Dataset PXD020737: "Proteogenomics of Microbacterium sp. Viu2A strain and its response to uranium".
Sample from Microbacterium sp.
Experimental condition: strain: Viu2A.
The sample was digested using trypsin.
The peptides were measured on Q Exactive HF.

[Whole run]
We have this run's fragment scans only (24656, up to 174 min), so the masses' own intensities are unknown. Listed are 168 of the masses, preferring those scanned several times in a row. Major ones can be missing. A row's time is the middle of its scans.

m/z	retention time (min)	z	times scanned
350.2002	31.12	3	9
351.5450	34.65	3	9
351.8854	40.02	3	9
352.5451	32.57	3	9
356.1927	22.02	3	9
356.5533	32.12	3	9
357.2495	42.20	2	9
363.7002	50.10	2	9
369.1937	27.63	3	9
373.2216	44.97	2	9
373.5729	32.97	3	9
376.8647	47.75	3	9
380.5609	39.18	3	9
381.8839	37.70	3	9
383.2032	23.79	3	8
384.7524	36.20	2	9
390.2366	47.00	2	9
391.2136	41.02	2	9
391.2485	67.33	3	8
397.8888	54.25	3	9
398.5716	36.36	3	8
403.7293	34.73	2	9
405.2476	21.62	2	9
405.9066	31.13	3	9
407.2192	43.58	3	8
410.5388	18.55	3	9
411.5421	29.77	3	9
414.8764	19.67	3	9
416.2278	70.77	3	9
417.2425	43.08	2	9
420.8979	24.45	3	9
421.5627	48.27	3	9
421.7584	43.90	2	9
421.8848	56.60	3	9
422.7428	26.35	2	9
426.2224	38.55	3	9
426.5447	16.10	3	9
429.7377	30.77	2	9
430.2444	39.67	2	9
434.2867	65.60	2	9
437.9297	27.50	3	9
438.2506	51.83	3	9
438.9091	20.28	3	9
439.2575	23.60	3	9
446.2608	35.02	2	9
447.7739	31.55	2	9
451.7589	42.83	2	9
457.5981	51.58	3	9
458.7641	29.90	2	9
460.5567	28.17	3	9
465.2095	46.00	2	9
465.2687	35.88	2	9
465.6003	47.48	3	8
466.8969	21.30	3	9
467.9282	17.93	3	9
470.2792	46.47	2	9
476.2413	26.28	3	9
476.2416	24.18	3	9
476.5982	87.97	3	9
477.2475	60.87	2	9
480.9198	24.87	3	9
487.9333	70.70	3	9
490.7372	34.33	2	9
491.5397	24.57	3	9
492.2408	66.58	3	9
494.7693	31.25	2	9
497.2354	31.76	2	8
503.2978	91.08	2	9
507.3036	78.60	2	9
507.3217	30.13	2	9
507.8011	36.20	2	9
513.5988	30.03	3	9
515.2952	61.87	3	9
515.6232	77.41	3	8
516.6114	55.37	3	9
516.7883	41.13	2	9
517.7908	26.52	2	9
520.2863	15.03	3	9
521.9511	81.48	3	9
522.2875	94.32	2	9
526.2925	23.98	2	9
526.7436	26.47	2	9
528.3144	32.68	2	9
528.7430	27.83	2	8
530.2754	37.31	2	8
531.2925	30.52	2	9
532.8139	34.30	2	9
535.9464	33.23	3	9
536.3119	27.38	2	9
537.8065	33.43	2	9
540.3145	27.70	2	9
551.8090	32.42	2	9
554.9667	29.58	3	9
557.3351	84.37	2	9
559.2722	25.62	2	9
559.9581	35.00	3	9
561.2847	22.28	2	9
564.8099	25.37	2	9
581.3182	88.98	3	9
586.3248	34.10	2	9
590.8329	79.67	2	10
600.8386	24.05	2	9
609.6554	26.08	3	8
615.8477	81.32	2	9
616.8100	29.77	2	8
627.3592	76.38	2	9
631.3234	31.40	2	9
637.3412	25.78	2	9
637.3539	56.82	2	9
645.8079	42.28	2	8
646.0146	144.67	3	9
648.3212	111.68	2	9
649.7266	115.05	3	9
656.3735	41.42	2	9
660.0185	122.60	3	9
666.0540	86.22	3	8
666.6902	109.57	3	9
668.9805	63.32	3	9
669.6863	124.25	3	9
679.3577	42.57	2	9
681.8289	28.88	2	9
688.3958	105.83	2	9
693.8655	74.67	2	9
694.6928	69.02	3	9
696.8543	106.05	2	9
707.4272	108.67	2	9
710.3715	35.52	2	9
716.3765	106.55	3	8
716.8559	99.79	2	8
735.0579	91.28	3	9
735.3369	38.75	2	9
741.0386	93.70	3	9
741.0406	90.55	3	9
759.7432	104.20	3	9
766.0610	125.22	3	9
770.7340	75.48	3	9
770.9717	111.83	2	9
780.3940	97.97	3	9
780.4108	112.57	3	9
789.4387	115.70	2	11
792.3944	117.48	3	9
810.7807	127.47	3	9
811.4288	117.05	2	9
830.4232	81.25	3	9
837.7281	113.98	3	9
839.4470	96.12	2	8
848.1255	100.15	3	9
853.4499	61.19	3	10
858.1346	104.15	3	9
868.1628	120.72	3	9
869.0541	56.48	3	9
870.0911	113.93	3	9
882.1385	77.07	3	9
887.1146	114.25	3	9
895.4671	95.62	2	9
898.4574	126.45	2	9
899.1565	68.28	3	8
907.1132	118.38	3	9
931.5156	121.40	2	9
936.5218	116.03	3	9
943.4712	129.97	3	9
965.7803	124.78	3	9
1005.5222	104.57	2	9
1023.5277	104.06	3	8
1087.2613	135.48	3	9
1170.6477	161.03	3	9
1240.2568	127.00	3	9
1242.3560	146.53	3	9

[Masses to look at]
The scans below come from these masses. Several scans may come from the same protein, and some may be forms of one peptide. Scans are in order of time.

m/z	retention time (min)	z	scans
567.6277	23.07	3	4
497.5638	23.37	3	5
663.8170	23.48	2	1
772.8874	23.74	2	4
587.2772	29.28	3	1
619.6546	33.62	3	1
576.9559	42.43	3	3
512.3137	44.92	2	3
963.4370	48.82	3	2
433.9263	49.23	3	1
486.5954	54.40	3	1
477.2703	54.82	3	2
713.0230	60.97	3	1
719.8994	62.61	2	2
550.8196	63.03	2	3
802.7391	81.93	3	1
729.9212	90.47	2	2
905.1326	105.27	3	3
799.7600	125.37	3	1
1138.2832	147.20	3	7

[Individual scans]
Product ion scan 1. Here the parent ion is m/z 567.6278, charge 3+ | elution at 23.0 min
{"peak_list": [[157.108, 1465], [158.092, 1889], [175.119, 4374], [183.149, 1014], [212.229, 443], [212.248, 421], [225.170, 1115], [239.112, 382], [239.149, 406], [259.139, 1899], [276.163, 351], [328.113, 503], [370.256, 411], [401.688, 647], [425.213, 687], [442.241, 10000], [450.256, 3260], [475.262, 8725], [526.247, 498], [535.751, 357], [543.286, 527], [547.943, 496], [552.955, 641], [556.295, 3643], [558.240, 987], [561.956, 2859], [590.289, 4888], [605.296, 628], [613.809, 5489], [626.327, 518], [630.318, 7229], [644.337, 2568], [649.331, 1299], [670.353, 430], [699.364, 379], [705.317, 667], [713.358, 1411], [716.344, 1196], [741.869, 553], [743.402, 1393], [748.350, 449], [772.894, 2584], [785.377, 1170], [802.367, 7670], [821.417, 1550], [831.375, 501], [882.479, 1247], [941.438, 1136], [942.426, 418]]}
Candidates, best first:
1. RIGDTTVRPDDAQTR [99%]
What each peak is: b4 (442.241) | y4 (475.262) | y7 (802.367) | y11 2+ (630.318) | b11 2+ (613.809) | y5 (590.289) | y1 (175.119) | b10 2+ (556.295) | b8 2+ (450.256) | prec-NH3 3+ (561.956) | y14 2+ (772.894) | b6 (644.337) | y2-NH3 (259.139) | y1-NH3 (158.092) | y1-H2O (157.108) | b13 2+ (713.358) | b7 (743.402) | b12 2+ (649.331) | b8-NH3 (882.479) | y13 2+ (716.344) | y8-NH3 (941.438) | b4-NH3 (425.213) | y6 (705.317) | y7 2+ (401.688) | b11-NH3 2+ (605.296) | b5 (543.286) | b6-H2O (626.327) | PDD internal (328.113) | y2 (276.163)

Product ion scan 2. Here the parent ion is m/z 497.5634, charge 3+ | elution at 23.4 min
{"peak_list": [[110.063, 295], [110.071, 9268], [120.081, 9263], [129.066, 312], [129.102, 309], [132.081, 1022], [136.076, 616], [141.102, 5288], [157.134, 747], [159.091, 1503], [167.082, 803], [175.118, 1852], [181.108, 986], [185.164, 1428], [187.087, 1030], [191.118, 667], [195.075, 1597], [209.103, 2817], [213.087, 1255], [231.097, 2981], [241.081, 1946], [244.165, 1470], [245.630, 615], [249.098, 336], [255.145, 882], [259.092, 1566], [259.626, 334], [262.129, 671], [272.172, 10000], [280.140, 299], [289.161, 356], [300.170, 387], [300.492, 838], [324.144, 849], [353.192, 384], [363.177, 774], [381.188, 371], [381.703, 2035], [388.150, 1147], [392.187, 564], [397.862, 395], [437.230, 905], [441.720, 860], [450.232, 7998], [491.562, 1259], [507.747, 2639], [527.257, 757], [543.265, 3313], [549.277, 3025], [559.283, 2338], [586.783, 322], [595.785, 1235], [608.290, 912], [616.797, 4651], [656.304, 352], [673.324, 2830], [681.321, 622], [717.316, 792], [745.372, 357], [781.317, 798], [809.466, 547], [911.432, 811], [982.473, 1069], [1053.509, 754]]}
Candidates, best first:
1. EEFADHGRPYGGR [99%]
What each peak is: imm. H (110.071) | imm. F (120.081) | y8 2+ (450.232) | y11 2+ (616.797) | y10 2+ (543.265) | y5 (549.277) | a2 (231.097) | y9 2+ (507.747) | y7 2+ (381.703) | b2-H2O (241.081) | y1 (175.118) | b2 (259.092) | prec-H2O 3+ (491.562) | b3-H2O (388.150) | y11-NH3 2+ (608.290) | y8-NH3 2+ (441.720) | y12 2+ (681.321) | imm. Y (136.076) | y6 2+ (353.192) | y7-NH3 (745.372) | y3 (289.161)
Likely co-fragmented peptide: LWHAATHNGTEPR/3 at m/z 497.25, with y2 (272.172) | b2 (300.170) | b3 (437.230) | y5 (559.283) | y6 (673.324) | y8 (911.432) | y9 (982.473) | y10 (1053.509)

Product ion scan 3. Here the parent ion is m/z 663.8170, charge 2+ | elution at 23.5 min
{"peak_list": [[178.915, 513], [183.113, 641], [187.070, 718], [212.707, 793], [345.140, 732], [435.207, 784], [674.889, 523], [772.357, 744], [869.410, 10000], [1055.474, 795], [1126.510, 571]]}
Candidates, best first:
1. ISAGEPGGPQEER [90%]
What each peak is: y8 (869.410) | y10 (1055.474) | y8 2+ (435.207) | y7 (772.357) | SAGE internal (345.140) | GE internal (187.070) | b2-H2O (183.113) | y11 (1126.510)

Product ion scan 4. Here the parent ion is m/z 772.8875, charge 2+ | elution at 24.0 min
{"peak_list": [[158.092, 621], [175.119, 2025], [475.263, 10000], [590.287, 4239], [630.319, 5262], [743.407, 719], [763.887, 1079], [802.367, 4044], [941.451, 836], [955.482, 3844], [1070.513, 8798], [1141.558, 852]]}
Against scan 1, this peptide measures about 156.10 Da lighter. Shared peaks include scan 1's y1, y4, y5, y7 and y11 2+.
Candidates, best first:
1. IGDTTVRPDDAQTR [90%]
What each peak is: y4 (475.263) | b10 (1070.513) | y11 2+ (630.319) | y5 (590.287) | y7 (802.367) | b9 (955.482) | y1 (175.119) | prec-H2O 2+ (763.887) | b11 (1141.558) | y8-NH3 (941.451) | b7 (743.407) | y1-NH3 (158.092)

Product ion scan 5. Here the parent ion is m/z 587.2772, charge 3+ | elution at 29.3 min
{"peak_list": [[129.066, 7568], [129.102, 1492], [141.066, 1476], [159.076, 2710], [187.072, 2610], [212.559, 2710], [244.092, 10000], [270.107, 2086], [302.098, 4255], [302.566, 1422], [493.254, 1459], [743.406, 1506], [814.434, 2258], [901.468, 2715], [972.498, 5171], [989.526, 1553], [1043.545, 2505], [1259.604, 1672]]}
Candidates, best first:
1. GADADADTAASAHLASSTK [99%]
What each peak is: b3 (244.092) | b2 (129.066) | y10 (972.498) | DAD internal (302.098) | y9 (901.468) | AS internal (159.076) | AD internal (187.072) | y11 (1043.545) | y8 (814.434) | y13 (1259.604) | y7 (743.406) | y1-H2O (129.102) | AS-H2O internal (141.066) | y5 (493.254)

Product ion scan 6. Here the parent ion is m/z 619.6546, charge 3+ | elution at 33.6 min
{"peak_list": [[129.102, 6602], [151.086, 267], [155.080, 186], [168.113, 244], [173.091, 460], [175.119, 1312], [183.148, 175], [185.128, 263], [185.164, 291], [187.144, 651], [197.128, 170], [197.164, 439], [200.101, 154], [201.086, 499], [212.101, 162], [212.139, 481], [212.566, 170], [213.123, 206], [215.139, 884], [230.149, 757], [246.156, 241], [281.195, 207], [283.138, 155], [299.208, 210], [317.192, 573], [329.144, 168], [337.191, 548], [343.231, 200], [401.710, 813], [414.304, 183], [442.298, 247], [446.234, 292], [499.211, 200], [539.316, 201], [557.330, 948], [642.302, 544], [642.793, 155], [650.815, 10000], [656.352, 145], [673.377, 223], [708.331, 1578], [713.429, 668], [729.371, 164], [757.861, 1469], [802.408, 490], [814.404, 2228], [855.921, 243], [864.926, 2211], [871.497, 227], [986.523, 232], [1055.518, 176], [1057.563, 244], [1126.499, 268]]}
Candidates, best first:
1. KTLVDPNATDEAREAAR [99%]
What each peak is: y12 2+ (650.815) | y15 2+ (814.404) | y16 2+ (864.926) | y13 2+ (708.331) | y14 2+ (757.861) | y1 (175.119) | b5 (557.330) | TL internal (215.139) | y7 2+ (401.710) | b2 (230.149) | TL-CO internal (187.144) | y3 (317.192) | y6 2+ (337.191) | y12-NH3 2+ (642.302) | y7 (802.408) | b2-H2O (212.139) | AT internal (173.091) | y4 (446.234) | b4 (442.298) | y16-H2O 2+ (855.921) | y2 (246.156) | y6 (673.377) | b2-NH3 (213.123) | b5-H2O (539.316) | PNATD internal (499.211) | b3 (343.231) | AT-H2O internal (155.080) | a4 (414.304) | b10 (1055.518) | TL-H2O internal (197.128) | PN internal (212.101) | PNA internal (283.138) | y6-NH3 (656.352)
Likely co-fragmented peptide: AEQAAAEEADSAPKIEAR/3 at m/z 619.64, with b2 (201.086) | b3 (329.144) | y6 (713.429) | y8 (871.497) | y9 (986.523) | y10 (1057.563)

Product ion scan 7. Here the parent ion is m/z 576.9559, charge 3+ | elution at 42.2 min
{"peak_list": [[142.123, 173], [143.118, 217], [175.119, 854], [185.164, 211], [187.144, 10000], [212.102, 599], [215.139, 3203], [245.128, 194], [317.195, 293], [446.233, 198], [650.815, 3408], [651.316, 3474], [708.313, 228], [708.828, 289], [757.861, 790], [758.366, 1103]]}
Against scan 6, this peptide measures about 128.10 Da lighter. The peaks in common include scan 6's y1, y3, y4, y12 2+ and y14 2+. Shifted by that mass: scan 6's b3 to 215.139 (b2 here).
Candidates, best first:
1. TLVDPNATDEAREAAR [90%]
What each peak is: a2 (187.144) | y12 2+ iso1 (651.316) | y12 2+ (650.815) | b2 (215.139) | y14 2+ iso1 (758.366) | y1 (175.119) | y14 2+ (757.861) | PN internal (212.102) | y3 (317.195) | y4 (446.233)

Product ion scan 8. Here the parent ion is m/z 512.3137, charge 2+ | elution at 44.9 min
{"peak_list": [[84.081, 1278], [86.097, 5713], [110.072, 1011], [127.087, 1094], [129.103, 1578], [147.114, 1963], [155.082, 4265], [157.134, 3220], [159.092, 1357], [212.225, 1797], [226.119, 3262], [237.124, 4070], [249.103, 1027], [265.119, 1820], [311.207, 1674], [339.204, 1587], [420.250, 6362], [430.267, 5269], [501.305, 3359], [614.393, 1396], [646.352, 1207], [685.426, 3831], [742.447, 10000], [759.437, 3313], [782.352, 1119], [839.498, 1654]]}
Candidates, best first:
1. LAPGAIAPSVK [99%]
What each peak is: y8 (742.447) | y9 2+ (420.250) | imm. L/I (86.097) | y4 (430.267) | PG internal (155.082) | y7 (685.426) | y5 (501.305) | APG internal (226.119) | a2 (157.134) | y1 (147.114) | a4 (311.207) | y9 (839.498) | b4 (339.204) | y1-H2O (129.103) | y6 (614.393) | imm. K-NH3 (84.081) | PG-CO internal (127.087)

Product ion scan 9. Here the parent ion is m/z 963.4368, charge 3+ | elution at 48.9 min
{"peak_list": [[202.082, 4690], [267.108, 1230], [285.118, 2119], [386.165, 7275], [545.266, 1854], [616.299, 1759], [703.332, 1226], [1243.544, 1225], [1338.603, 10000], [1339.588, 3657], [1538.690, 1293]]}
Candidates, best first:
1. NSTTPVGSTFTEGAAEPASGEGHSAPSADR [60%]
What each peak is: y14 (1338.603) | b4-H2O (386.165) | b2 (202.082) | b3-H2O (285.118) | y5 (545.266) | y6 (616.299) | y16 (1538.690) | y7 (703.332)

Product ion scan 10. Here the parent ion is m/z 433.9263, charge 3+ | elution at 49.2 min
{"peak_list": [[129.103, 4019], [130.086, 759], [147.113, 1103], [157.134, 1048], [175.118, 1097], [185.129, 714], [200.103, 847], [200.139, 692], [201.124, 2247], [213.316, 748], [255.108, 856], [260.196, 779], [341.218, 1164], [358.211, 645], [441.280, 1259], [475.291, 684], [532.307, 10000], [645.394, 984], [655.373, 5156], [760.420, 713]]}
Candidates, best first:
1. AKAIGVDIGGTGIK [99%]
What each peak is: y6 (532.307) | b7 (655.373) | y1-H2O (129.103) | y4-NH3 2+ (201.124) | b5 (441.280) | AIGV internal (341.218) | y1 (147.113) | AI-CO internal (157.134) | y7 (645.394) | y2 (260.196) | y1-NH3 (130.086) | AI internal (185.129) | y8 (760.420) | b2 (200.139) | y5 (475.291)

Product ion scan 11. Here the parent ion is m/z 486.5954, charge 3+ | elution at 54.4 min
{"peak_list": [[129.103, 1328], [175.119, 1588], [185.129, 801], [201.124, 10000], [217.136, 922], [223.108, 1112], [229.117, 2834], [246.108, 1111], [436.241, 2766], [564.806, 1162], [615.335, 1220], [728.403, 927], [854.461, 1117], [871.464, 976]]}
Candidates, best first:
1. DLTGSIPAGSDLRR [80%]
2. DITGTVPAGSDLRR [5%]
What each peak is for the first candidate: a2 (201.124) | b2 (229.117) | y8 2+ (436.241) | y1 (175.119) | y12 2+ (615.335) | y11 2+ (564.806) | y8-NH3 (854.461) | TGS internal (246.108) | y8 (871.464)

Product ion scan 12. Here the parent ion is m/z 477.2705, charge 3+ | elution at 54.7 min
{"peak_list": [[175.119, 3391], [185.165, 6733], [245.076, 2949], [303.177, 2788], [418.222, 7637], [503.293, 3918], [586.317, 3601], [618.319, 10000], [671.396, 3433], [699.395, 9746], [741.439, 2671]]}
Candidates, best first:
1. FRNPALIDTVQR [99%]
What each peak is: y5 (618.319) | b6 (699.395) | b3 (418.222) | y4 (503.293) | b5 (586.317) | a6 (671.396) | y1 (175.119) | y2 (303.177)

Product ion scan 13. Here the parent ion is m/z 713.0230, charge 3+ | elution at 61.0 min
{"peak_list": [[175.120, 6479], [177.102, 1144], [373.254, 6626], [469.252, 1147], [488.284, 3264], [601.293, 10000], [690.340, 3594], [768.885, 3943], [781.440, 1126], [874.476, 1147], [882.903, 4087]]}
Candidates, best first:
1. ITRDDERTEFALSDDVVR [90%]
What each peak is: b5 (601.293) | y3 (373.254) | y1 (175.120) | b15 2+ (882.903) | y13 2+ (768.885) | y6 (690.340) | y4 (488.284)

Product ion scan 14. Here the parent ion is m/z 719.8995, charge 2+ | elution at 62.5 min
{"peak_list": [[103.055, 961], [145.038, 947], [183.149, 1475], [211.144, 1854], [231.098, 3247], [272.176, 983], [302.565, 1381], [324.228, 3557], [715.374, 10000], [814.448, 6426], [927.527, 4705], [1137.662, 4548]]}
Candidates, best first:
1. TEAPLIVPSTTGPR [90%]
What each peak is: y7 (715.374) | y8 (814.448) | y9 (927.527) | y11 (1137.662) | PLI internal (324.228) | b2 (231.098) | PL internal (211.144) | PL-CO internal (183.149)

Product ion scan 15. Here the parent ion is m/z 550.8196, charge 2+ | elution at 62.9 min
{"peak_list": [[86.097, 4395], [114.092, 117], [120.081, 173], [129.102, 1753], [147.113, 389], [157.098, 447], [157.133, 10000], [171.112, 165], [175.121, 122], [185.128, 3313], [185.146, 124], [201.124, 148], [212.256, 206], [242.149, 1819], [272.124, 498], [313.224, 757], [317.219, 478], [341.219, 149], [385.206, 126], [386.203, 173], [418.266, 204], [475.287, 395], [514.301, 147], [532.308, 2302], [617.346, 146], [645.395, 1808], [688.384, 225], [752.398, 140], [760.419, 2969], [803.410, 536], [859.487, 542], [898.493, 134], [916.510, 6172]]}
Against scan 10, the neutral mass is about 199.13 Da lighter. Recurring here: that scan's y1, y5, y6, y7 and y8. Moved by the same mass: scan 10's b5 to 242.149 (b3 here).
Candidates, best first:
1. AIGVDIGGTGIK [99%]
What each peak is: a2 (157.133) | y10 (916.510) | imm. L/I (86.097) | b2 (185.128) | y8 (760.419) | y6 (532.308) | b3 (242.149) | y7 (645.395) | y1-H2O (129.102) | a4 (313.224) | y9 (859.487) | GVD internal (272.124) | y3 (317.219) | GV internal (157.098) | y5 (475.287) | y1 (147.113) | y4 (418.266) | IG internal (171.112) | b4 (341.219) | y6-H2O (514.301) | y10-H2O (898.493) | IGVD internal (385.206)

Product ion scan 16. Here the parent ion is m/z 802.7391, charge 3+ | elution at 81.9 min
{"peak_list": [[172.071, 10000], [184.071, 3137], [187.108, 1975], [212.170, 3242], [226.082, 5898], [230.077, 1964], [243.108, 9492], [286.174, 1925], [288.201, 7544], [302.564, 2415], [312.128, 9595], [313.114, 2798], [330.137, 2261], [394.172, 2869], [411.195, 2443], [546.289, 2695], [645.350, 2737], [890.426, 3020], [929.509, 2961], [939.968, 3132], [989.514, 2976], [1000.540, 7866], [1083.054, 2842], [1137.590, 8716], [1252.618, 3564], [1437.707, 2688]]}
Candidates, best first:
1. NGASVVVNDLNADHANAVVEEIR [99%]
What each peak is: b2 (172.071) | b4-H2O (312.128) | b3 (243.108) | y10 (1137.590) | y9 (1000.540) | y2 (288.201) | b3-NH3 (226.082) | y11 (1252.618) | y17 2+ (939.968) | y16 2+ (890.426) | y18 2+ (989.514) | y8 (929.509) | b4-NH3 (313.114) | y5 (645.350) | y4 (546.289) | y13 (1437.707) | b5-H2O (411.195) | b4 (330.137) | SV internal (187.108) | ND internal (230.077) | SVV internal (286.174)

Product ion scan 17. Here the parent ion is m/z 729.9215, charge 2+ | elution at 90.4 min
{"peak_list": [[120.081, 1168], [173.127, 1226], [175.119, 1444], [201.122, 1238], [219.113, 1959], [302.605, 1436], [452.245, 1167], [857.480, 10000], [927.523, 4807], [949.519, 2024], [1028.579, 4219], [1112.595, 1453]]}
Candidates, best first:
1. AFLVTPSPVTLTGR [90%]
What each peak is: y9 (927.523) | y10 (1028.579) | b2 (219.113) | y1 (175.119) | VT internal (201.122) | VT-CO internal (173.127) | imm. F (120.081)

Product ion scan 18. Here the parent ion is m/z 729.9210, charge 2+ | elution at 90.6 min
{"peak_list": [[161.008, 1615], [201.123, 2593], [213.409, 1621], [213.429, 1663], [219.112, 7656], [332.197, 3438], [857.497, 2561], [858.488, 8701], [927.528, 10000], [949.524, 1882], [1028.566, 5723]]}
The same precursor as scan 17 and at about the same time. Shared peaks include scan 17's b2, y9 and y10.
Candidates, best first:
1. AFLVTPSPVTLTGR [90%]
What each peak is: y9 (927.528) | b2 (219.112) | y10 (1028.566) | b3 (332.197) | VT internal (201.123)

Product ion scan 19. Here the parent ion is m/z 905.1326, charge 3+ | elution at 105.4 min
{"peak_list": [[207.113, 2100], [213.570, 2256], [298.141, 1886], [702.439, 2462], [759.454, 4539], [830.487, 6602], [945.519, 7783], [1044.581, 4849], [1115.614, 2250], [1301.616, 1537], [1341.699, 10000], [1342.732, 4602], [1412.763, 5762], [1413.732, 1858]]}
Candidates, best first:
1. FSGGTTGLC[Carbamidomethyl]IGHIAPEAVDAGPIAFVR [90%]
What each peak is: y13 (1341.699) | y9 (945.519) | y8 (830.487) | y14 (1412.763) | y10 (1044.581) | y7 (759.454) | y6 (702.439) | y11 (1115.614) | a2 (207.113) | APE internal (298.141) | b13 (1301.616)

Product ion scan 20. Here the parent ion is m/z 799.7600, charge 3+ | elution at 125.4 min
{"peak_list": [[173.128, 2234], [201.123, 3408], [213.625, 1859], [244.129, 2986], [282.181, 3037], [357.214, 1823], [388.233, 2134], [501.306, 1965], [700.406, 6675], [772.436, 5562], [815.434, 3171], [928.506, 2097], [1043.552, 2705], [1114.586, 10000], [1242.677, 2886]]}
Candidates, best first:
1. LSVGIENVDDLKADLDQALAAAR [90%]
What each peak is: y11 (1114.586) | y7 (700.406) | b2 (201.123) | y8 (815.434) | b3-H2O (282.181) | SVG internal (244.129) | y12 (1242.677) | y10 (1043.552) | a2 (173.128) | y4 (388.233) | y9 (928.506) | y5 (501.306) | b4 (357.214)

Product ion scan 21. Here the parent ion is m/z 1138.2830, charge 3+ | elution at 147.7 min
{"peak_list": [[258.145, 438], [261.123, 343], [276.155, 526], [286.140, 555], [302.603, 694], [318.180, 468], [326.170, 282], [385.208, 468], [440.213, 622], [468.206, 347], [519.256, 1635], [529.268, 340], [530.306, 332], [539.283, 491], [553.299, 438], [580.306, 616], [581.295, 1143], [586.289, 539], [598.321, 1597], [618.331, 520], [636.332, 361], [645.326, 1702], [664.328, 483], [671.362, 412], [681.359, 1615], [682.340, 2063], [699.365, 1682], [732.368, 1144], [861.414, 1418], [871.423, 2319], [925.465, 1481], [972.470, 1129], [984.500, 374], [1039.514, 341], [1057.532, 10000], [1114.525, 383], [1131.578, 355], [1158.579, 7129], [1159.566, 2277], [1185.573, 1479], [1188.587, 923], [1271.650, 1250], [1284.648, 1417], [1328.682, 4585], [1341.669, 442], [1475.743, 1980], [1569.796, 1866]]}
Candidates, best first: none found

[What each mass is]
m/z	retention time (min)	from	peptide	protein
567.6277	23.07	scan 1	RIGDTTVRPDDAQTR	rpmD
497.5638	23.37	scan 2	EEFADHGRPYGGR	FHA domain-containing protein (A0AAJ5VA24)
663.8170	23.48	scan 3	ISAGEPGGPQEER	DNA 3'-5' helicase (A0AAJ5VD16)
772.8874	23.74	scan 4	IGDTTVRPDDAQTR	rpmD
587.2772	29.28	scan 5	GADADADTAASAHLASSTK	isochorismate synthase (A0AAD3X336)
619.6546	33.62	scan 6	KTLVDPNATDEAREAAR	rpsN
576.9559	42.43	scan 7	TLVDPNATDEAREAAR	rpsN
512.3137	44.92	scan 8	LAPGAIAPSVK	tRNA (Adenine-N1)-methyltransferase (A0ACD4BB60)
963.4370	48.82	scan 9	NSTTPVGSTFTEGAAEPASGEGHSAPSADR (uncertain)	RNA helicase (A0AAD3X5I7), if the peptide is right
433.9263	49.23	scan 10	AKAIGVDIGGTGIK	ROK family protein (A0AAD3X4Z5)
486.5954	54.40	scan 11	DLTGSIPAGSDLRR (uncertain)	isochorismate synthase (A0AAD3X336), if the peptide is right
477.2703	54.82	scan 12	FRNPALIDTVQR	mtlD
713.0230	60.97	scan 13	ITRDDERTEFALSDDVVR	FHA domain-containing protein (A0AAJ5VA24)
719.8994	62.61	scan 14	TEAPLIVPSTTGPR	DNA 3'-5' helicase (A0AAJ5VD16)
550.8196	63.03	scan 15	AIGVDIGGTGIK	ROK family protein (A0AAD3X4Z5)
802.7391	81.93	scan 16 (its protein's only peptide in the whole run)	NGASVVVNDLNADHANAVVEEIR	SDR family oxidoreductase (A0AAD3X0J4) (rests on one peptide)
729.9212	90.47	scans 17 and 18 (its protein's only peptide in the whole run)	AFLVTPSPVTLTGR	GCN5 family N-acetyltransferase (A0A4Y4B4X2) (rests on one peptide)
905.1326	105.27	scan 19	FSGGTTGLC[Carbamidomethyl]IGHIAPEAVDAGPIAFVR	ilvD
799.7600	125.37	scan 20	LSVGIENVDDLKADLDQALAAAR	Bifunctional o-acetylhomoserine/o-acetylserine sulfhydrylase (A0AAJ5SJU6)
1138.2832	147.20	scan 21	unknown	-

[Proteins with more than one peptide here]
- Scans 1 and 4: 2 peptides of 50S ribosomal protein L30 (rpmD, A0ACD4B4B2, Microbacterium maritypicum). These scans cover residues 31-45 of its 61 residues.
- Scans 2 and 13: 2 peptides of FHA domain-containing protein (PWF71_14210, A0AAJ5VA24, Microbacterium maritypicum). These scans cover residues 32-49 and 124-136 of its 159 residues.
- Scans 3 and 14: 2 peptides of DNA 3'-5' helicase (PWF71_04700, A0AAJ5VD16, Microbacterium maritypicum). These scans cover residues 2-15 and 643-655 of its 824 residues.
- Scans 6 and 7: 2 peptides of Small ribosomal subunit protein uS14 (rpsN, A0A147F112, Microbacterium testaceum). These scans cover residues 29-45 of its 101 residues.
- Scans 10 and 15: 2 peptides of ROK family protein (F6W70_09005, A0AAD3X4Z5, Microbacterium maritypicum). These scans cover residues 2-15 of its 248 residues.